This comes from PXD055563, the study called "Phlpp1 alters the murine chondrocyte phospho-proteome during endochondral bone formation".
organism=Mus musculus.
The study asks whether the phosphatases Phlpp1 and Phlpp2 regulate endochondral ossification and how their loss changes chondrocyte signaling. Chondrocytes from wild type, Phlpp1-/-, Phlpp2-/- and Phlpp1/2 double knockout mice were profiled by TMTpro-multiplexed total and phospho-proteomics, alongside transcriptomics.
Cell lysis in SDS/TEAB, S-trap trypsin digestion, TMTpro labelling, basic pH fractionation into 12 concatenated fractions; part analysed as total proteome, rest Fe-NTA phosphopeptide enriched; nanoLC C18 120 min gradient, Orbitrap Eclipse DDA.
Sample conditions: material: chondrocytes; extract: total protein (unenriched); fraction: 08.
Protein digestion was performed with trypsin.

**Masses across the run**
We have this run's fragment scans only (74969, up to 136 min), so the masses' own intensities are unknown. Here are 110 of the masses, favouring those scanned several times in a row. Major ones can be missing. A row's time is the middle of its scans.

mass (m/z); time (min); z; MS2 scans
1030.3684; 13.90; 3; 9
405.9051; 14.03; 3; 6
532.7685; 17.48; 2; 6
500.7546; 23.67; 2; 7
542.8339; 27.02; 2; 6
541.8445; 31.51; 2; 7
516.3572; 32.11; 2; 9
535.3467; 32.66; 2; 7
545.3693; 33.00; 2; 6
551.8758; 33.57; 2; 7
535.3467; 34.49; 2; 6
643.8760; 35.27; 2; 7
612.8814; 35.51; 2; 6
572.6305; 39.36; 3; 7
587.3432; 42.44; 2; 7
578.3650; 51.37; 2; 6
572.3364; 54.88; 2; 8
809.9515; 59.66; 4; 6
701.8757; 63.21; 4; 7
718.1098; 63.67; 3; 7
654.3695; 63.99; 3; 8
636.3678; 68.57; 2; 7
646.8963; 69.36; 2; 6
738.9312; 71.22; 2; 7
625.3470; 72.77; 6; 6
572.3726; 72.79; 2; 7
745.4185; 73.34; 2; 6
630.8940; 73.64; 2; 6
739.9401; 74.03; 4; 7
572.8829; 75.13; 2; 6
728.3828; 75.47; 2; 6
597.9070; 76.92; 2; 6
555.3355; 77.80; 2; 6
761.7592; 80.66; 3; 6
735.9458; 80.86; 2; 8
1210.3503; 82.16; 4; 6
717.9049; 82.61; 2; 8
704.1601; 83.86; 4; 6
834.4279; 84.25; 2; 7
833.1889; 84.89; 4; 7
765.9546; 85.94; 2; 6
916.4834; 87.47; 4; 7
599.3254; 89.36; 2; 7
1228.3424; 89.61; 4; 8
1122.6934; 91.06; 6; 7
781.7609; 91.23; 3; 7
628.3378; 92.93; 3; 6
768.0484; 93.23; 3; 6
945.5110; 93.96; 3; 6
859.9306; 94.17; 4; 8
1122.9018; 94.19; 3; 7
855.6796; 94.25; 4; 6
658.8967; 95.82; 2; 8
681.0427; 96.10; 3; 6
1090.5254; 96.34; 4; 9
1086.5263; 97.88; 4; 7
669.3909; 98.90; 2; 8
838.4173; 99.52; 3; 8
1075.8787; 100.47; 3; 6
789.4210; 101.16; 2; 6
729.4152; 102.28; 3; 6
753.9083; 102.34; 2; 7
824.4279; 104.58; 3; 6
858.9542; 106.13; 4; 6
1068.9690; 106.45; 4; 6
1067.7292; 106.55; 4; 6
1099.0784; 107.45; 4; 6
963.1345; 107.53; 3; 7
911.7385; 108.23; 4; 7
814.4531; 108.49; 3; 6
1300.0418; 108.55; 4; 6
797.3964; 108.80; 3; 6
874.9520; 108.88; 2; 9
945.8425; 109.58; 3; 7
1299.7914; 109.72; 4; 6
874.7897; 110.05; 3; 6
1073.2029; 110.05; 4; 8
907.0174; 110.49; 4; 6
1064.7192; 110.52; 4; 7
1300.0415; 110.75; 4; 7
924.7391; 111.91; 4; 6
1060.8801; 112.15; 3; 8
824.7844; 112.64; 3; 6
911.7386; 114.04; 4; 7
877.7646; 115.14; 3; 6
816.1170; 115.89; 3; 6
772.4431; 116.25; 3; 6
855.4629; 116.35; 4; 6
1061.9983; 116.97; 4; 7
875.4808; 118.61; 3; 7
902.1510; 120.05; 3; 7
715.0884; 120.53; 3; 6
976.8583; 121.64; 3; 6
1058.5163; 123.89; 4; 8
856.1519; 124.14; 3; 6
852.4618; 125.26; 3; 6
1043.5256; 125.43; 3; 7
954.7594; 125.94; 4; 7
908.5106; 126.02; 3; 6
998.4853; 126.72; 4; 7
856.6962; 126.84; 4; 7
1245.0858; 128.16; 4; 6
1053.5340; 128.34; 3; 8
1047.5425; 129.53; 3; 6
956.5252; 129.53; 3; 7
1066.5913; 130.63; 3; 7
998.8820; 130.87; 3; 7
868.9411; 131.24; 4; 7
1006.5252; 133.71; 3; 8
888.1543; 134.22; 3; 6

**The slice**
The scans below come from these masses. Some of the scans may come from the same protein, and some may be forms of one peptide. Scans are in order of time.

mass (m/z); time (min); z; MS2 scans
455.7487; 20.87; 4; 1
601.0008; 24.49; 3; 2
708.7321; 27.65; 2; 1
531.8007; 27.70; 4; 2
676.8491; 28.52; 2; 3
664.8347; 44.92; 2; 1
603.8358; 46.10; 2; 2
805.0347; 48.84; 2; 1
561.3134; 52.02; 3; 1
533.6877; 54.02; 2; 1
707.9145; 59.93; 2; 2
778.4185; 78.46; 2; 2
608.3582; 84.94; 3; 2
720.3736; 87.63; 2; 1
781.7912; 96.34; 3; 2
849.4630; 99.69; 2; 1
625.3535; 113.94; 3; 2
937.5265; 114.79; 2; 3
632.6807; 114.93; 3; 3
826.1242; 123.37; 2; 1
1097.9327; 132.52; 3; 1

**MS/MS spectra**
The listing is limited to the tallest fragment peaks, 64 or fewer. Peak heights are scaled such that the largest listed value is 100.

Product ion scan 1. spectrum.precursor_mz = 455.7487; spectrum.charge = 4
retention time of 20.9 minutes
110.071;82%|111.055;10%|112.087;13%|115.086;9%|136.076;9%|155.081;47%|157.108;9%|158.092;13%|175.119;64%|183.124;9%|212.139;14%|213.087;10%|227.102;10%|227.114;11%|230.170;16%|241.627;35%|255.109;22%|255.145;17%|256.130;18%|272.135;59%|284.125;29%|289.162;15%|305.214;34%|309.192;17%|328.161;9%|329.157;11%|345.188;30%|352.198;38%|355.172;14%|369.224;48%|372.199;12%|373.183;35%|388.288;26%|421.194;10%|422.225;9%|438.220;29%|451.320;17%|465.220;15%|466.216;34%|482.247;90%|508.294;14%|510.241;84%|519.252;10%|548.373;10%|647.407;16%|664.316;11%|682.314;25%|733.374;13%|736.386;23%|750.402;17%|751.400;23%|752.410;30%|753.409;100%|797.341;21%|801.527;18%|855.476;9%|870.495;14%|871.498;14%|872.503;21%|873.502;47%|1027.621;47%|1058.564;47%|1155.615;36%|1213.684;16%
Explained peaks:
  175.119 y1
  369.224 y3
  801.527 y4
  1027.621 y6
  1213.684 y8
  272.135 b2
  373.183 b3
  510.241 b4
  664.316 b6
  157.108 y1-H2O
  158.092 y1-NH3
  255.145 y2-NH3
  352.198 y3-NH3
  255.109 b2-NH3
  355.172 b3-H2O
  345.188 a3
  482.247 a4
  284.125 PGE internal
  110.071 immonium H
  112.087 immonium R-NH3
  305.214 intact tag
Proposed sequence: RDTHPGEPEK[+304.2071]PPR (confidence 99%)
From: Myelin expression factor 2 (Myef2, Q8C854)

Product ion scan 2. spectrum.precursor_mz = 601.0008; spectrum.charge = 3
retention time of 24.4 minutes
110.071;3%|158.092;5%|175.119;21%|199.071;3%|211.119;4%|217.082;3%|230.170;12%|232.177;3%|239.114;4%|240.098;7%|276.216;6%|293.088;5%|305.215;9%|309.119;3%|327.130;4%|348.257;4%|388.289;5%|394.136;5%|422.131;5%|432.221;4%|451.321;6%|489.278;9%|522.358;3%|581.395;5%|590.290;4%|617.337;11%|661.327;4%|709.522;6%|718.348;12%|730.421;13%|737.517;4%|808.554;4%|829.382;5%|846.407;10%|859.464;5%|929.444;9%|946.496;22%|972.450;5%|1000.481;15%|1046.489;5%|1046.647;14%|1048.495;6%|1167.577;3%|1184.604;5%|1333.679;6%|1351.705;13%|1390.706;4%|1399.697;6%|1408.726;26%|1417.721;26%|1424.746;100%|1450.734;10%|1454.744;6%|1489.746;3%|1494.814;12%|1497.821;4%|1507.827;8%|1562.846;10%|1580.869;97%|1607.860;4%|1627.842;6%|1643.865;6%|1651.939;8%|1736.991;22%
Explained peaks:
  175.119 y1
  432.221 y3
  590.290 y5
  661.327 y6
  718.348 y7
  846.407 y8
  737.517 b1
  808.554 b2
  158.092 y1-NH3
  829.382 y8-NH3
  929.444 y9-CH4SO
  1000.481 y10-CH4SO
  709.522 a1
  305.215 intact tag
Proposed sequence: [+304.2071]-K[+304.2071]AM[+15.9949]QGAGTQER (confidence 90%)
From: Annexin A7 (Anxa7, Q07076)

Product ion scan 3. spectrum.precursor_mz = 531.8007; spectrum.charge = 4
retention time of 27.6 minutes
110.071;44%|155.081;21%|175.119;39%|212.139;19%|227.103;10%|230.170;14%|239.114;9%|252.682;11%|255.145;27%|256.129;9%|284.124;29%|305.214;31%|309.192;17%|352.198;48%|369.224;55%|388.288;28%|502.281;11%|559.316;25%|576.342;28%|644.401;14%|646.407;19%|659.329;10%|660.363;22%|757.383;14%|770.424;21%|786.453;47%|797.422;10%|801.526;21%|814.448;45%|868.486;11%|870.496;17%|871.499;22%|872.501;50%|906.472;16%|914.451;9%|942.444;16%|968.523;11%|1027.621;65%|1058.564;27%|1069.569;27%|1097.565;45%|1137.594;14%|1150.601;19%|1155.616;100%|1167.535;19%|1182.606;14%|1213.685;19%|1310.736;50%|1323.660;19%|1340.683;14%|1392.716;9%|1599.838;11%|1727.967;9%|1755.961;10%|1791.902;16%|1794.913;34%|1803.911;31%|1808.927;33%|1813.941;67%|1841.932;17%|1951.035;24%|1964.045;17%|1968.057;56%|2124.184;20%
Against scan 1, this peptide measures about 304.21 Da heavier. Recurring here: scan 1's y1, y3, y4, y6 and y8. Shifted by that mass: that scan's b2 to 576.342, b4 to 814.448, b6 to 968.523.
Explained peaks:
  175.119 y1
  369.224 y3
  801.526 y4
  1027.621 y6
  1213.685 y8
  1310.736 y9
  576.342 b2
  814.448 b4
  968.523 b6
  1097.565 b7
  1323.660 b9
  1755.961 b10
  255.145 y2-NH3
  352.198 y3-NH3
  559.316 b2-NH3
  660.363 b3-NH3
  797.422 b4-NH3
  786.453 a4
  1069.569 a7
  1727.967 a10
  2124.184 prec
  284.124 PGE internal
  110.071 immonium H
  305.214 intact tag
Proposed sequence: [+304.2071]-RDTHPGEPEK[+304.2071]PPR (confidence 99%)
From: Myelin expression factor 2 (Myef2, Q8C854)

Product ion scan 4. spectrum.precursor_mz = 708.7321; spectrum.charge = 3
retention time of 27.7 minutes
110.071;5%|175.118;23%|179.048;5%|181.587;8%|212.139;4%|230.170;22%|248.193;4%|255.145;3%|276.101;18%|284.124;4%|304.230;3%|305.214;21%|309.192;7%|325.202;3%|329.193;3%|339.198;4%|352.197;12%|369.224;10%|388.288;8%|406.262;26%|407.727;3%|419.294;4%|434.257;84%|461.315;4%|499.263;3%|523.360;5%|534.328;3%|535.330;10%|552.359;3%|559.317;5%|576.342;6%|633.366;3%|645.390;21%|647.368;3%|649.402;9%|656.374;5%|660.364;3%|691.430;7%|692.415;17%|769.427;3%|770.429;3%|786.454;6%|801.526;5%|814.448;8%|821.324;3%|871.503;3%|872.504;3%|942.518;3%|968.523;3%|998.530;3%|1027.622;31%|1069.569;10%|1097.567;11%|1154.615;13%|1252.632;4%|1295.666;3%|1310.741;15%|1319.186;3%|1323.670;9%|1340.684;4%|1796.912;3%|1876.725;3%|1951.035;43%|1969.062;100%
Same neutral mass as scan 3, at another charge and at about the same time. The peaks in common include scan 3's b6, b7, b9, y1, y3, y4, y6 and y9.
Explained peaks:
  175.118 y1
  369.224 y3
  801.526 y4
  1027.622 y6
  1310.741 y9
  461.315 b1
  576.342 b2
  339.198 b3^2+
  814.448 b4
  407.727 b4^2+
  968.523 b6
  1097.567 b7
  1323.670 b9
  255.145 y2-NH3
  352.197 y3-NH3
  559.317 b2-NH3
  660.364 b3-NH3
  786.454 a4
  1069.569 a7
  1295.666 a9
  284.124 PGE internal
  942.518 PGEPEK[+304.2071] internal
  110.071 immonium H
  305.214 intact tag
Proposed sequence: [+304.2071]-RDTHPGEPEK[+304.2071]PPR (confidence 99%)
From: Myelin expression factor 2 (Myef2, Q8C854)

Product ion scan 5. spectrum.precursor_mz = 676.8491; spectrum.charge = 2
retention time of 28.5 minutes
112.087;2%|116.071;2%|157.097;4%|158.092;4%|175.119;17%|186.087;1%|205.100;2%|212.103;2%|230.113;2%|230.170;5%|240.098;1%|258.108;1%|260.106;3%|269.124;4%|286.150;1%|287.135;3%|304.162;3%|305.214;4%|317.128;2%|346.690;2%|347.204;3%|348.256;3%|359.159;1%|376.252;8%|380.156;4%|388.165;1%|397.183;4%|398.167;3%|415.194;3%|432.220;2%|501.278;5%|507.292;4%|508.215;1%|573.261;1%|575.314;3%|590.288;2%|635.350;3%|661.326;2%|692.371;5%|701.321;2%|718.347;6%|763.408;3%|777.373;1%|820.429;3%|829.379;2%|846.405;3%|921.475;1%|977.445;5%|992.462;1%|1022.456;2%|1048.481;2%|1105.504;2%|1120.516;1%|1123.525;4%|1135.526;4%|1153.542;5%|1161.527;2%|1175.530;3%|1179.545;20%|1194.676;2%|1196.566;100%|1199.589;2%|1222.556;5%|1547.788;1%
Against scan 2, this peptide measures about 448.30 Da lighter. Recurring here: scan 2's y1, y3, y5, y6, y7 and y8.
Explained peaks:
  175.119 y1
  304.162 y2
  432.220 y3
  590.288 y5
  661.326 y6
  718.347 y7
  846.405 y8
  977.445 y9
  376.252 b1
  507.292 b2
  635.350 b3
  692.371 b4
  763.408 b5
  820.429 b6
  921.475 b7
  158.092 y1-NH3
  286.150 y2-H2O
  287.135 y2-NH3
  415.194 y3-NH3
  573.261 y5-NH3
  701.321 y7-NH3
  829.379 y8-NH3
  348.256 a1
  186.087 GAG internal
  212.103 AGT-H2O internal
  230.113 AGT internal
  317.128 MQG internal
  388.165 MQGA internal
  112.087 immonium R-NH3
  305.214 intact tag
Proposed sequence: [+304.2071]-AMQGAGTQER (confidence 99%)
From: Annexin A7 (Anxa7, Q07076)

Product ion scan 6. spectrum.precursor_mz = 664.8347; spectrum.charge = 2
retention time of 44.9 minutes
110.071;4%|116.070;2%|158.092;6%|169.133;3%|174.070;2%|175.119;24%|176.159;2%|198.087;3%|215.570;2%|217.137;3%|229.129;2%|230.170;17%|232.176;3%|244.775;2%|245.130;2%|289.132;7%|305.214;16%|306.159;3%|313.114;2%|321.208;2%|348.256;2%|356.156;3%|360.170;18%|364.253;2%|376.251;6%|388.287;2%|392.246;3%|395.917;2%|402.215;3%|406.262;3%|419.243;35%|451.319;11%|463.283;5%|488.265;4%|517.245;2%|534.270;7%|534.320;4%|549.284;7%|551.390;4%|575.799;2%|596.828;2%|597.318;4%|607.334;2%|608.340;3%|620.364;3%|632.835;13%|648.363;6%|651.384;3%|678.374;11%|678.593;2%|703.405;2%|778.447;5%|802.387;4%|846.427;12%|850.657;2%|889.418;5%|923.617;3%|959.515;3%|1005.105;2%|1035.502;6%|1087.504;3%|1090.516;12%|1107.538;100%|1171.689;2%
Explained peaks:
  175.119 y1
  306.159 y2
  419.243 y3
  534.270 y4
  376.251 b1
  463.283 b2
  534.320 b3
  648.363 b4
  158.092 y1-NH3
  289.132 y2-NH3
  402.215 y3-NH3
  517.245 y4-NH3
  802.387 y7-CH4SO
  889.418 y8-CH4SO
  846.427 b6-CH4SO
  959.515 b7-CH4SO
  348.256 a1
  620.364 a4
  632.835 prec-CH4SO^2+
  305.214 intact tag
Proposed sequence: [+304.2071]-ASANM[+15.9949]DLMR (confidence 99%)
From: Cytosol aminopeptidase (Lap3, Q9CPY7)

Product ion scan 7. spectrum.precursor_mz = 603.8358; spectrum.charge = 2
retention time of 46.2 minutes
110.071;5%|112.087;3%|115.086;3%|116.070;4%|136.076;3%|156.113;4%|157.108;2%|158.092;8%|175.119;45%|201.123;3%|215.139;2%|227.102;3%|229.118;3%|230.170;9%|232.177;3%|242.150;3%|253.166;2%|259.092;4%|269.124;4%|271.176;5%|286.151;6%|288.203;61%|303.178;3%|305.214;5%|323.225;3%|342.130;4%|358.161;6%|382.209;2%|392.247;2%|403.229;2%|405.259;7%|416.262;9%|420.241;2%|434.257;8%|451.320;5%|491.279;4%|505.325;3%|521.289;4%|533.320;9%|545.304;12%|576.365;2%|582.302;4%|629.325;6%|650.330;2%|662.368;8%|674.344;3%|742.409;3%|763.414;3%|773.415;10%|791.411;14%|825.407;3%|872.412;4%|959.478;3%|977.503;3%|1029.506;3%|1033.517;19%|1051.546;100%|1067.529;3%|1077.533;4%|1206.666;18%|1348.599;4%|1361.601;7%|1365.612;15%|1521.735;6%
Explained peaks:
  175.119 y1
  303.178 y2
  416.262 y3
  545.304 y4
  674.344 y5
  773.415 y6
  434.257 b1
  533.320 b2
  662.368 b3
  791.411 b4
  157.108 y1-H2O
  158.092 y1-NH3
  286.151 y2-NH3
  763.414 a4
  1206.666 prec
  358.161 VEE internal
  112.087 immonium R-NH3
  305.214 intact tag
Proposed sequence: [+304.2071]-EVEELQR (confidence 90%)
From: Regulator of microtubule dynamics protein 3 (Rmdn3, Q3UJU9)

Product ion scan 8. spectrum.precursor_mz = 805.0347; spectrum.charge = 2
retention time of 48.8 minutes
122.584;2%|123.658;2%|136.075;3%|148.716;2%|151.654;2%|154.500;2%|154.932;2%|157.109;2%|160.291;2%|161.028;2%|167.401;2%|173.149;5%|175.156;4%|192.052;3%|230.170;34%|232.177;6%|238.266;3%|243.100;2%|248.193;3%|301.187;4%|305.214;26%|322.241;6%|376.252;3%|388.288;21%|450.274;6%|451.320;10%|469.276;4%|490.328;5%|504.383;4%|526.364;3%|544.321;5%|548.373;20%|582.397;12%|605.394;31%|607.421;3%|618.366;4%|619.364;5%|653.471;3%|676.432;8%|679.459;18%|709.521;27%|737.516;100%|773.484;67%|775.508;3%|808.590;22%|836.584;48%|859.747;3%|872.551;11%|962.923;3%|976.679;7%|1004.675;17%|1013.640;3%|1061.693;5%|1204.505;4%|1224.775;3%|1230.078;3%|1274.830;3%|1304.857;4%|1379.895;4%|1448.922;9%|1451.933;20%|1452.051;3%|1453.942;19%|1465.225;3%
Explained peaks:
  451.320 y1
  548.373 y2
  605.394 y3
  676.432 y4
  773.484 y5
  872.551 y6
  737.516 b1
  836.584 b2
  1004.675 b4
  1061.693 b5
  709.521 a1
  808.590 a2
  976.679 a4
  305.214 intact tag
Proposed sequence: [+304.2071]-K[+304.2071]VPAGPK[+304.2071] (confidence 99%)
From: Large ribosomal subunit protein uL30 (Rpl7, P14148)

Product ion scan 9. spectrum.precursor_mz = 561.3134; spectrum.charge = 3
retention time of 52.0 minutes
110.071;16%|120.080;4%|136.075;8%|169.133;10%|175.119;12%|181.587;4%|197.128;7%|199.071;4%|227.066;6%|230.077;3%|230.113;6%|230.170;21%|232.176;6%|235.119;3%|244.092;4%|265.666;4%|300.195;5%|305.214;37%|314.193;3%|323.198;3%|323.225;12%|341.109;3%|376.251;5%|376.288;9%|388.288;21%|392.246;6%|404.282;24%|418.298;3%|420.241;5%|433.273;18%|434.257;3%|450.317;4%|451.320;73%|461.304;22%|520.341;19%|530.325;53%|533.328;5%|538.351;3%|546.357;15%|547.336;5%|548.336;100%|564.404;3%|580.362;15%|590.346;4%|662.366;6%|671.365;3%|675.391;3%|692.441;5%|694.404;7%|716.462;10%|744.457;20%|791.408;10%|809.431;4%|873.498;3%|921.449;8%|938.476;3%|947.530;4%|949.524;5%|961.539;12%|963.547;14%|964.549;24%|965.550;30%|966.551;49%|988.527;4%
Explained peaks:
  451.320 y1
  580.362 y2
  694.404 y3
  809.431 y4
  938.476 y5
  404.282 b1
  461.304 b2
  548.336 b3
  744.457 b5
  873.498 b6
  988.527 b7
  921.449 y5-NH3
  530.325 b3-H2O
  376.288 a1
  520.341 a3
  716.462 a5
  169.133 PV-CO internal
  197.128 PV internal
  230.077 DN internal
  244.092 NE internal
  305.214 intact tag
Proposed sequence: [+304.2071]-VGSPVEDNEK[+304.2071] (confidence 99%)
From: 26S proteasome non-ATPase regulatory subunit 4 (Psmd4, O35226)

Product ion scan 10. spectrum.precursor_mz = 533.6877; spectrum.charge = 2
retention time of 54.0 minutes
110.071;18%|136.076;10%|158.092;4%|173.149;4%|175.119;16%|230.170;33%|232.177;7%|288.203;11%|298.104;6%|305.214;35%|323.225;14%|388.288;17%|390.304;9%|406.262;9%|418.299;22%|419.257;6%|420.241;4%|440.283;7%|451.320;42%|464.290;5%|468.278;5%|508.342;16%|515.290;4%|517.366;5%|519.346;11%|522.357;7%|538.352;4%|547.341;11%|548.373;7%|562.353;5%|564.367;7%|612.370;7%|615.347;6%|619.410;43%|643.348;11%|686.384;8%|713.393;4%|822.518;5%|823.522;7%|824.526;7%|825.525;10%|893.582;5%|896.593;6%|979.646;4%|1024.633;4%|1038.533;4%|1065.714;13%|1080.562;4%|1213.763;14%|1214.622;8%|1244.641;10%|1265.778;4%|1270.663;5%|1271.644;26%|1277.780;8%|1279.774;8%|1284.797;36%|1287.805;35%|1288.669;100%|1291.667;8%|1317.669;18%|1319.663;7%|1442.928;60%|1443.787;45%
Explained peaks: -
Proposed sequence: none found

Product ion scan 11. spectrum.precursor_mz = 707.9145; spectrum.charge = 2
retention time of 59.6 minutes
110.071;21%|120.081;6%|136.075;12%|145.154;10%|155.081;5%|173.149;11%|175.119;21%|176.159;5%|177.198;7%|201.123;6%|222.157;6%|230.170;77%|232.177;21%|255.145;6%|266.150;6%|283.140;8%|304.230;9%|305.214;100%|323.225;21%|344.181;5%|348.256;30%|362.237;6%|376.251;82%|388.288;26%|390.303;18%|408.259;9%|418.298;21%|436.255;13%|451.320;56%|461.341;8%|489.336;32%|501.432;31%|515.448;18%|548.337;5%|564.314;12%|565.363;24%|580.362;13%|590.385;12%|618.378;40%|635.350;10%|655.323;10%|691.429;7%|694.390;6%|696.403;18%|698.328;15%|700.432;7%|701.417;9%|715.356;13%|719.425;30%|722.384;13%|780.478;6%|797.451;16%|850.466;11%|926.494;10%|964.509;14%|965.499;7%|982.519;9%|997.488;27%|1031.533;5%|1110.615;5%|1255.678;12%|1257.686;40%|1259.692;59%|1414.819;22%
Explained peaks:
  451.320 y1
  565.363 y2
  696.403 y3
  797.451 y4
  926.494 y5
  376.251 b1
  489.336 b2
  618.378 b3
  719.425 b4
  850.466 b5
  964.509 b6
  548.337 y2-NH3
  701.417 b4-H2O
  348.256 a1
  461.341 a2
  590.385 a3
  691.429 a4
  1414.819 prec
  344.181 LET internal
  305.214 intact tag
Proposed sequence: [+304.2071]-ALETMNK[+304.2071] (confidence 99%)
From: Myelin expression factor 2 (Myef2, Q8C854)

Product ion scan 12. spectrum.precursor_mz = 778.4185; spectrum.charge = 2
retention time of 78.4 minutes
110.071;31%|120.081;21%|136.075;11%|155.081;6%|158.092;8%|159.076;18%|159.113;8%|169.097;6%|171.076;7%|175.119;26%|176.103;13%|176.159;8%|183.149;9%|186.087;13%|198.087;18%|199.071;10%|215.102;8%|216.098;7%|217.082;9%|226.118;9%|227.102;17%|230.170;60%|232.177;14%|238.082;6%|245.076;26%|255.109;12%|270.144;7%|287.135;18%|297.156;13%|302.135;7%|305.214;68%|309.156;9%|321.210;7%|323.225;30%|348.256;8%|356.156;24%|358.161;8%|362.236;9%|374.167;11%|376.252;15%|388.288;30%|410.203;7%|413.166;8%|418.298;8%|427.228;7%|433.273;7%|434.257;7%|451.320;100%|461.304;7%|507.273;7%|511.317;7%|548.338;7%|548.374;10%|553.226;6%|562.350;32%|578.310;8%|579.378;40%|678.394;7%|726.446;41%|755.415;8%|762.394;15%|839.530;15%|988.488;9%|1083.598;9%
Explained peaks:
  451.320 y1
  579.378 y2
  726.446 y3
  839.530 y4
  1083.598 y6
  159.076 b2
  287.135 b3
  374.167 b4
  562.350 y2-NH3
  356.156 b4-H2O
  302.135 SVD internal
  358.161 DEL internal
  120.081 immonium F
  305.214 intact tag
Proposed sequence: TGQSVDELFQK[+304.2071] (confidence 99%)
From: Ras-related protein Rab-24 (Rab24, P35290)

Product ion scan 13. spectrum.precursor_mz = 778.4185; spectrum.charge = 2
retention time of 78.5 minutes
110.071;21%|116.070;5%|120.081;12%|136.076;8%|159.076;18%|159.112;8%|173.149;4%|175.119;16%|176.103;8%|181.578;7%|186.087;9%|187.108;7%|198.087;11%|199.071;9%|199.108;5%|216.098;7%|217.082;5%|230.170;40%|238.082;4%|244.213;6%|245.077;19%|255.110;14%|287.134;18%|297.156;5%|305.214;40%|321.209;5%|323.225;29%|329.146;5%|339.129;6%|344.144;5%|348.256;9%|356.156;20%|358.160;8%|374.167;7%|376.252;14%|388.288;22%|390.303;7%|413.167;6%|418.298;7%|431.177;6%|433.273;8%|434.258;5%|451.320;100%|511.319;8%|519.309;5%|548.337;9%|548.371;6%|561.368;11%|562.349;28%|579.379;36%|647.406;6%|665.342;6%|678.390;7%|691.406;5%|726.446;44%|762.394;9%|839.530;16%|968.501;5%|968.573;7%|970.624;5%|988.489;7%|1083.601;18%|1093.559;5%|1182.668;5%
The same precursor as scan 12 and at about the same time. Recurring here: that scan's b2, b3, b4, y1, y2, y3, y4 and y6.
Explained peaks:
  451.320 y1
  579.379 y2
  726.446 y3
  839.530 y4
  968.573 y5
  1083.601 y6
  1182.668 y7
  159.076 b2
  287.134 b3
  374.167 b4
  561.368 y2-H2O
  562.349 y2-NH3
  356.156 b4-H2O
  344.144 VDE internal
  358.160 DEL internal
  431.177 SVDE internal
  120.081 immonium F
  305.214 intact tag
Proposed sequence: TGQSVDELFQK[+304.2071] (confidence 99%)
From: Ras-related protein Rab-24 (Rab24, P35290)

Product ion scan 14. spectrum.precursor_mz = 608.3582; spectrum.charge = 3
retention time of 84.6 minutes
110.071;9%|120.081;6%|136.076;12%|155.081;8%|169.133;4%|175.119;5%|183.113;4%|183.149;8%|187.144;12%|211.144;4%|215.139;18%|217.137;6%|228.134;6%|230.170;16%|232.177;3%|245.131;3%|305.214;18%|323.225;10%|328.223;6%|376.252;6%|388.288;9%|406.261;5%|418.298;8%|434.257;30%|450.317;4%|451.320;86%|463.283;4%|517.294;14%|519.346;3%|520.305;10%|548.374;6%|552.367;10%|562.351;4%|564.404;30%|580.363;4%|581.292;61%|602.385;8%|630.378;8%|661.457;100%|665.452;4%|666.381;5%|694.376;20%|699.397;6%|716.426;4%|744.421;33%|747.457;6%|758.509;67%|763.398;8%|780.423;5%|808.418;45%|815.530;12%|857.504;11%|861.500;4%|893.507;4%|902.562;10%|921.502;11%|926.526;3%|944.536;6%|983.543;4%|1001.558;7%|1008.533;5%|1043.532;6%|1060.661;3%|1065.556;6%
Explained peaks:
  451.320 y1
  564.404 y2
  661.457 y3
  758.509 y4
  815.530 y5
  902.562 y6
  434.257 b1
  581.292 b2
  694.376 b3
  808.418 b4
  921.502 b5
  1008.533 b6
  1065.556 b7
  517.294 b2-CH4SO
  630.378 b3-CH4SO
  744.421 b4-CH4SO
  857.504 b5-CH4SO
  944.536 b6-CH4SO
  1001.558 b7-CH4SO
  406.261 a1
  666.381 a3
  780.423 a4
  893.507 a5
  155.081 GP internal
  183.149 PL-CO internal
  211.144 PL internal
  228.134 LN internal
  305.214 intact tag
Proposed sequence: [+304.2071]-EM[+15.9949]LNISGPPLK[+304.2071] (confidence 99%)
From: Cytosol aminopeptidase (Lap3, Q9CPY7)

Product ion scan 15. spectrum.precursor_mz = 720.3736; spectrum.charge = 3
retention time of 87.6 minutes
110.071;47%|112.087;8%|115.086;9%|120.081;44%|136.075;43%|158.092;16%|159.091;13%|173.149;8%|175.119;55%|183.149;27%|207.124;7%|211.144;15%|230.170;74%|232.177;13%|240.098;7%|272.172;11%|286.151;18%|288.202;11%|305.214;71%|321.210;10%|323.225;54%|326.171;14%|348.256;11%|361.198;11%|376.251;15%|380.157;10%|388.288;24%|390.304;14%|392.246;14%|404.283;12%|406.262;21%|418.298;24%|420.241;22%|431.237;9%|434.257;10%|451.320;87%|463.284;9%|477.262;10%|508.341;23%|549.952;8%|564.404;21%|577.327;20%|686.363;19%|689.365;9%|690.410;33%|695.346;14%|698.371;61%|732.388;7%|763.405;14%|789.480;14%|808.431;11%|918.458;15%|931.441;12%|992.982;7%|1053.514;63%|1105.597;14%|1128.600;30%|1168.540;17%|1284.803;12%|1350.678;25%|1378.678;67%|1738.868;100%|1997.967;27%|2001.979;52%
Explained peaks:
  175.119 y1
  431.237 y3
  695.346 y5
  808.431 y6
  1053.514 y8
  1168.540 y9
  1378.678 y11
  1738.868 y14
  420.241 b1
  477.262 b2
  1105.597 b7
  1350.678 b9
  732.388 b10^2+
  158.092 y1-NH3
  286.151 y2-NH3
  763.405 b4-NH3
  392.246 a1
  326.171 PLD internal
  361.198 GFR internal
  112.087 immonium R-NH3
  120.081 immonium F
  136.075 immonium Y
  305.214 intact tag
Proposed sequence: [+304.2071]-N[+0.9840]GFRPLDMNLYTQQR at M+1 (confidence 90%)
From: La-related protein 4B (Larp4b, Q6A0A2)

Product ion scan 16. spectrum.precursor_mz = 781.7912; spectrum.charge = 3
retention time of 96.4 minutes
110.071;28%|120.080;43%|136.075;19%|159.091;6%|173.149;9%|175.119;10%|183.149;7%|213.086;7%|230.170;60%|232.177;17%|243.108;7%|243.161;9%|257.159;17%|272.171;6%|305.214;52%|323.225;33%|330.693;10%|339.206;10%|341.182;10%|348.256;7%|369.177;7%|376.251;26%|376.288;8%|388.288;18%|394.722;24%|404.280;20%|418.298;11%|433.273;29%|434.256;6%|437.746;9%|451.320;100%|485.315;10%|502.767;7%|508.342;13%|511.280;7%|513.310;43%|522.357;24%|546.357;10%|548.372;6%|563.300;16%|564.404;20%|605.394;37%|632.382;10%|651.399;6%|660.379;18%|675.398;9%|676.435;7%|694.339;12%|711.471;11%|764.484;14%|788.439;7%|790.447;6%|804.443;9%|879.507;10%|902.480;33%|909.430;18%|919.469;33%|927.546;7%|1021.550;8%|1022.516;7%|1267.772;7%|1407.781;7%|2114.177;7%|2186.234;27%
Explained peaks:
  451.320 y1
  522.357 y2
  651.399 y3
  764.484 y4
  879.507 y5
  433.273 b1
  546.357 b2
  675.398 b3
  804.443 b4
  919.469 b5
  790.447 b8^2+
  305.214 intact tag
Proposed sequence: [+304.2071]-QLEEDIK[+304.2071]DLEAK[+304.2071] (confidence 99%)
From: Phosphatidylinositol-3,5-bisphosphate 3-phosphatase MTMR6 (Mtmr6, Q8VE11)

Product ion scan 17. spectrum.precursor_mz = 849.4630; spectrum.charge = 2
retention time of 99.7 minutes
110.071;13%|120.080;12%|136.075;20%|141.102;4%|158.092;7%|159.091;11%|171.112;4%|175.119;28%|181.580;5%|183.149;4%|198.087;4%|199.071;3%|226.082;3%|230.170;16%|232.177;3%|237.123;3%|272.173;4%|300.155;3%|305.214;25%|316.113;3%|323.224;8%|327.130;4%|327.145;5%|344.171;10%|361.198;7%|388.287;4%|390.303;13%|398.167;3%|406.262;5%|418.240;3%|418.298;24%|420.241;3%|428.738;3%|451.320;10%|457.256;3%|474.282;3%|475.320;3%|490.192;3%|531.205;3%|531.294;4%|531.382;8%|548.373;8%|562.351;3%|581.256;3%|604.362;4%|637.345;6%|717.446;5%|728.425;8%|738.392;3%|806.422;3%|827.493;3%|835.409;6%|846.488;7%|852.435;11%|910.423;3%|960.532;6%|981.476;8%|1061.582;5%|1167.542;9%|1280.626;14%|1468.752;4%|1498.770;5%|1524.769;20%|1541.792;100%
Explained peaks:
  175.119 y1
  1167.542 y10
  1280.626 y11
  418.298 b1
  531.382 b2
  158.092 y1-NH3
  390.303 a1
  120.080 immonium F
  159.091 immonium W
  305.214 intact tag
Proposed sequence: [+304.2071]-LLGDSTFEWVAR (confidence 65%); alternatively something unlisted (confidence 35%)
From: ER degradation-enhancing alpha-mannosidase-like protein 1 (Edem1, Q925U4), if the peptide is right

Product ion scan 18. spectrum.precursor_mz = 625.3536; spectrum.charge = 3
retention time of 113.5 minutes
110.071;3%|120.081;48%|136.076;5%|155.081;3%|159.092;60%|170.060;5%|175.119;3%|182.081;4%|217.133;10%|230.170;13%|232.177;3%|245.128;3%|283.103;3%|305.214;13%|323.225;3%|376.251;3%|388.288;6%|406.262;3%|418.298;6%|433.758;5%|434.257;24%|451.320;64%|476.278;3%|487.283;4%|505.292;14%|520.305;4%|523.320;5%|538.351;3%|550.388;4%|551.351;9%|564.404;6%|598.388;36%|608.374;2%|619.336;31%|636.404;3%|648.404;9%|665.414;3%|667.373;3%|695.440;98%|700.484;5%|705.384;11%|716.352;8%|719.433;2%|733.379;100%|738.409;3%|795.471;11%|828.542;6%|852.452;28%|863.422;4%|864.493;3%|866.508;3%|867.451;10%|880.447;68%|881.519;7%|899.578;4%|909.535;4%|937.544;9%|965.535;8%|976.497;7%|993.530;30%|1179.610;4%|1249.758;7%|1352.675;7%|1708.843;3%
Explained peaks:
  451.320 y1
  598.388 y2
  695.440 y3
  881.519 y4
  434.257 b1
  505.292 b2
  619.336 b3
  733.379 b4
  880.447 b5
  993.530 b6
  1179.610 b7
  864.493 y4-NH3
  487.283 b2-H2O
  716.352 b4-NH3
  863.422 b5-NH3
  976.497 b6-NH3
  406.262 a1
  705.384 a4
  852.452 a5
  965.535 a6
  217.133 PF-CO internal
  245.128 PF internal
  120.081 immonium F
  159.092 immonium W
  305.214 intact tag
Proposed sequence: [+304.2071]-EANNFLWPFK[+304.2071] (confidence 99%)
From: Large ribosomal subunit protein uL30 (Rpl7, P14148)

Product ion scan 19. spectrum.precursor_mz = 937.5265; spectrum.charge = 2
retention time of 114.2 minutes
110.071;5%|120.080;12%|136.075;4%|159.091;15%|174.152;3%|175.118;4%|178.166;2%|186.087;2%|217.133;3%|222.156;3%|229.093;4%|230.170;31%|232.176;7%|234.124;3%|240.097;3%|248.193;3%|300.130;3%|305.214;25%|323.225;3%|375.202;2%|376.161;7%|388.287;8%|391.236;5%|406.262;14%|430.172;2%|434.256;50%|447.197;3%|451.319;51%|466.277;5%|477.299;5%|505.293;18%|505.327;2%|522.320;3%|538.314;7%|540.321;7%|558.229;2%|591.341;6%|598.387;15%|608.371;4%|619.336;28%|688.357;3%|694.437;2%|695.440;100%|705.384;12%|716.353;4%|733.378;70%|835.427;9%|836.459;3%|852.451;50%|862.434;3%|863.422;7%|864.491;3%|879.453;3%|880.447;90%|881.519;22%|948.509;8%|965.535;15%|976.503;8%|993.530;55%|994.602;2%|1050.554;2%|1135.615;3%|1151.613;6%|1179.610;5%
Same neutral mass as scan 18, in a different charge state. Shared peaks include scan 18's b4, b5, b6, b7, y1, y2, y3 and y4.
Explained peaks:
  451.319 y1
  598.387 y2
  695.440 y3
  881.519 y4
  994.602 y5
  434.256 b1
  505.293 b2
  619.336 b3
  733.378 b4
  880.447 b5
  993.530 b6
  1179.610 b7
  864.491 y4-NH3
  716.353 b4-NH3
  862.434 b5-H2O
  863.422 b5-NH3
  976.503 b6-NH3
  406.262 a1
  477.299 a2
  591.341 a3
  705.384 a4
  852.451 a5
  965.535 a6
  1151.613 a7
  186.087 AN internal
  229.093 NN internal
  300.130 ANN internal
  375.202 NFL internal
  376.161 NNF internal
  447.197 ANNF internal
  120.080 immonium F
  159.091 immonium W
  305.214 intact tag
Proposed sequence: [+304.2071]-EANNFLWPFK[+304.2071] (confidence 99%)
From: Large ribosomal subunit protein uL30 (Rpl7, P14148)

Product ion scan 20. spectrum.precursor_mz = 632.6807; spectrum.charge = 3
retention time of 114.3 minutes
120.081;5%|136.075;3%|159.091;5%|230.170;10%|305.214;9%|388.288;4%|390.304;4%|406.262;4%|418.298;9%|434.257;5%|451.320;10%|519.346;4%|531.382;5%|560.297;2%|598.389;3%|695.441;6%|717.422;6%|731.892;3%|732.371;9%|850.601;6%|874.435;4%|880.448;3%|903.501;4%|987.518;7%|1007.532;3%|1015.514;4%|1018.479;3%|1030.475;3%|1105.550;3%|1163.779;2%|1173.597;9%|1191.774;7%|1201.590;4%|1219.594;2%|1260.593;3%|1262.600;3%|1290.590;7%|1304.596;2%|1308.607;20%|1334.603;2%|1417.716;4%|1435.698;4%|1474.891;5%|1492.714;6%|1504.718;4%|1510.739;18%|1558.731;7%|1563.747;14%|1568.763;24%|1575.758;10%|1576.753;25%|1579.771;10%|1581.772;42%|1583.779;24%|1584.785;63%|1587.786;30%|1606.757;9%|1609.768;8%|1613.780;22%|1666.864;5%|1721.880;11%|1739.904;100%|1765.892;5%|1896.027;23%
Explained peaks: -
Proposed sequence: none found

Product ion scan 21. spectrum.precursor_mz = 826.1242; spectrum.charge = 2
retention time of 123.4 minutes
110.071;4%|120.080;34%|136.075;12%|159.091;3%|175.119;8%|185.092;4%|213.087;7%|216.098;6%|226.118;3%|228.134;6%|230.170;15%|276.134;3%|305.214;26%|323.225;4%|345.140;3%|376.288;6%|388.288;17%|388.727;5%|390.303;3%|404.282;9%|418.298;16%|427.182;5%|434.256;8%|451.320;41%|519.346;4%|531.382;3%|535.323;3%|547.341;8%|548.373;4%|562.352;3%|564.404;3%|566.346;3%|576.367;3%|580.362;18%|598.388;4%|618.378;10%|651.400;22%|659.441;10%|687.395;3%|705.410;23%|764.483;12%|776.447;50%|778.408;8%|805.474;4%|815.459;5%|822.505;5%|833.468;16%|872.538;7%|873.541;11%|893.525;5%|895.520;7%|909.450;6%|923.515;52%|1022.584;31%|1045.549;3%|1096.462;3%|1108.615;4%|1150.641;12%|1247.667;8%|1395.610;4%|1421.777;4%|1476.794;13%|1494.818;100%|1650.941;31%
Explained peaks: -
Proposed sequence: no peptide assigned
Part of the spectrum fits: [+304.2071]-ITGEAFVQFASQELAEK[+304.2071]/3 at m/z 826.12, with y1 451.320, b2 519.346, b3 576.367, y2 580.362, y3 651.400, b4 705.410, y4 764.483, b5 776.447, y5 893.525, b6 923.515, b7 1022.584, y7 1108.615, b8 1150.641

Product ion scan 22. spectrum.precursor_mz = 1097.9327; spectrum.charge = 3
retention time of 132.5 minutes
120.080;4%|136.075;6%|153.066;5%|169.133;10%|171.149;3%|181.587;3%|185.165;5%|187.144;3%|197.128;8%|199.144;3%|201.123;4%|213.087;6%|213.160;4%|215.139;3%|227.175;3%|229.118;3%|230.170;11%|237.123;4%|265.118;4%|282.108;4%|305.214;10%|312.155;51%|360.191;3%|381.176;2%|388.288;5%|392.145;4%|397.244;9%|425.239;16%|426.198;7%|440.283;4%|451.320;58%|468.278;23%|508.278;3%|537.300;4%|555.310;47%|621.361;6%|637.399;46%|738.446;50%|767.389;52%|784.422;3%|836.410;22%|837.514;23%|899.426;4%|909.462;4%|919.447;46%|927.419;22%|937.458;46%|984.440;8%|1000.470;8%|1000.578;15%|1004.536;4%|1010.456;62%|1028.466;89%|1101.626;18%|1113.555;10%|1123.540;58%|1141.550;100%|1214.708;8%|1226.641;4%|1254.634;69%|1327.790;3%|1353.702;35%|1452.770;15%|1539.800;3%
Explained peaks:
  451.320 y1
  637.399 y2
  738.446 y3
  837.514 y4
  1000.578 y5
  1101.626 y6
  1214.708 y7
  1327.790 y8
  468.278 b1
  555.310 b2
  767.389 b4
  927.419 b5
  1028.466 b6
  1141.550 b7
  1254.634 b8
  1353.702 b9
  1452.770 b10
  1539.800 b11
  537.300 b2-H2O
  1010.456 b6-H2O
  1123.540 b7-H2O
  440.283 a1
  899.426 a5
  1000.470 a6
  1113.555 a7
  1226.641 a8
  169.133 PV-CO internal
  171.149 VV-CO internal
  185.165 IV-CO internal
  187.144 TI-CO internal
  197.128 PV internal
  199.144 VV internal
  201.123 VT internal
  213.087 PD internal
  213.160 IV internal
  215.139 TI internal
  227.175 II internal
  229.118 DI internal
  237.123 TY-CO internal
  265.118 TY internal
  312.155 PVD internal
  425.239 PVDI internal
  426.198 NPVD internal
  136.075 immonium Y
  305.214 intact tag
Proposed sequence: [+304.2071]-YSPDC[+57.0215]TIIVVSNPVDILTYVTWK[+304.2071] (confidence 99%)
From: L-lactate dehydrogenase B chain (Ldhb, P16125)

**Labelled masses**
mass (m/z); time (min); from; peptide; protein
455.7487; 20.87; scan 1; RDTHPGEPEK[+304.2071]PPR; Myef2
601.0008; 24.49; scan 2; [+304.2071]-K[+304.2071]AM[+15.9949]QGAGTQER; Anxa7
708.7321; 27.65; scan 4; [+304.2071]-RDTHPGEPEK[+304.2071]PPR; Myef2
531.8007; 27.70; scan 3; [+304.2071]-RDTHPGEPEK[+304.2071]PPR; Myef2
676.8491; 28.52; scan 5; [+304.2071]-AMQGAGTQER; Anxa7
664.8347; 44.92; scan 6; [+304.2071]-ASANM[+15.9949]DLMR; Lap3
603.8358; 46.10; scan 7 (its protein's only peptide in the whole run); [+304.2071]-EVEELQR; Rmdn3 (rests on one peptide)
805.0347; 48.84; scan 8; [+304.2071]-K[+304.2071]VPAGPK[+304.2071]; Rpl7
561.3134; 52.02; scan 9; [+304.2071]-VGSPVEDNEK[+304.2071]; Psmd4
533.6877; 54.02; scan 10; not assigned; -
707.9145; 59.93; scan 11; [+304.2071]-ALETMNK[+304.2071]; Myef2
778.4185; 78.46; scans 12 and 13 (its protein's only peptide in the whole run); TGQSVDELFQK[+304.2071]; Rab24 (rests on one peptide)
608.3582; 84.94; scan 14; [+304.2071]-EM[+15.9949]LNISGPPLK[+304.2071]; Lap3
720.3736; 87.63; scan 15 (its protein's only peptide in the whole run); [+304.2071]-N[+0.9840]GFRPLDMNLYTQQR at M+1; Larp4b (rests on one peptide)
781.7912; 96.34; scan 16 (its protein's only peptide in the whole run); [+304.2071]-QLEEDIK[+304.2071]DLEAK[+304.2071]; Mtmr6 (rests on one peptide)
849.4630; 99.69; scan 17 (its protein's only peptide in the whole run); [+304.2071]-LLGDSTFEWVAR (uncertain); Edem1, if the peptide is right (rests on one peptide)
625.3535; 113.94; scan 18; [+304.2071]-EANNFLWPFK[+304.2071]; Rpl7
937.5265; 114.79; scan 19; [+304.2071]-EANNFLWPFK[+304.2071]; Rpl7
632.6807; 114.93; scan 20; not assigned; -
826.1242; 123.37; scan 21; not assigned; -
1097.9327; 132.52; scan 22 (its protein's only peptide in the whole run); [+304.2071]-YSPDC[+57.0215]TIIVVSNPVDILTYVTWK[+304.2071]; Ldhb (rests on one peptide)

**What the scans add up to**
- Scans 1, 3, 4 and 11: 2 peptides of Myelin expression factor 2 (Myef2, Q8C854). These scans cover residues 25-37 and 148-154 of its 591 residues.
- Scans 2 and 5: 2 peptides of Annexin A7 (Anxa7, Q07076). These scans cover residues 243-253 of its 463 residues.
- Scans 6 and 14: 2 peptides of Cytosol aminopeptidase (Lap3, Q9CPY7). These scans cover residues 69-79 and 295-303 of its 519 residues.
- Scans 8, 18 and 19: 2 peptides of Large ribosomal subunit protein uL30 (Rpl7, P14148). These scans cover residues 21-27 and 225-234 of its 270 residues.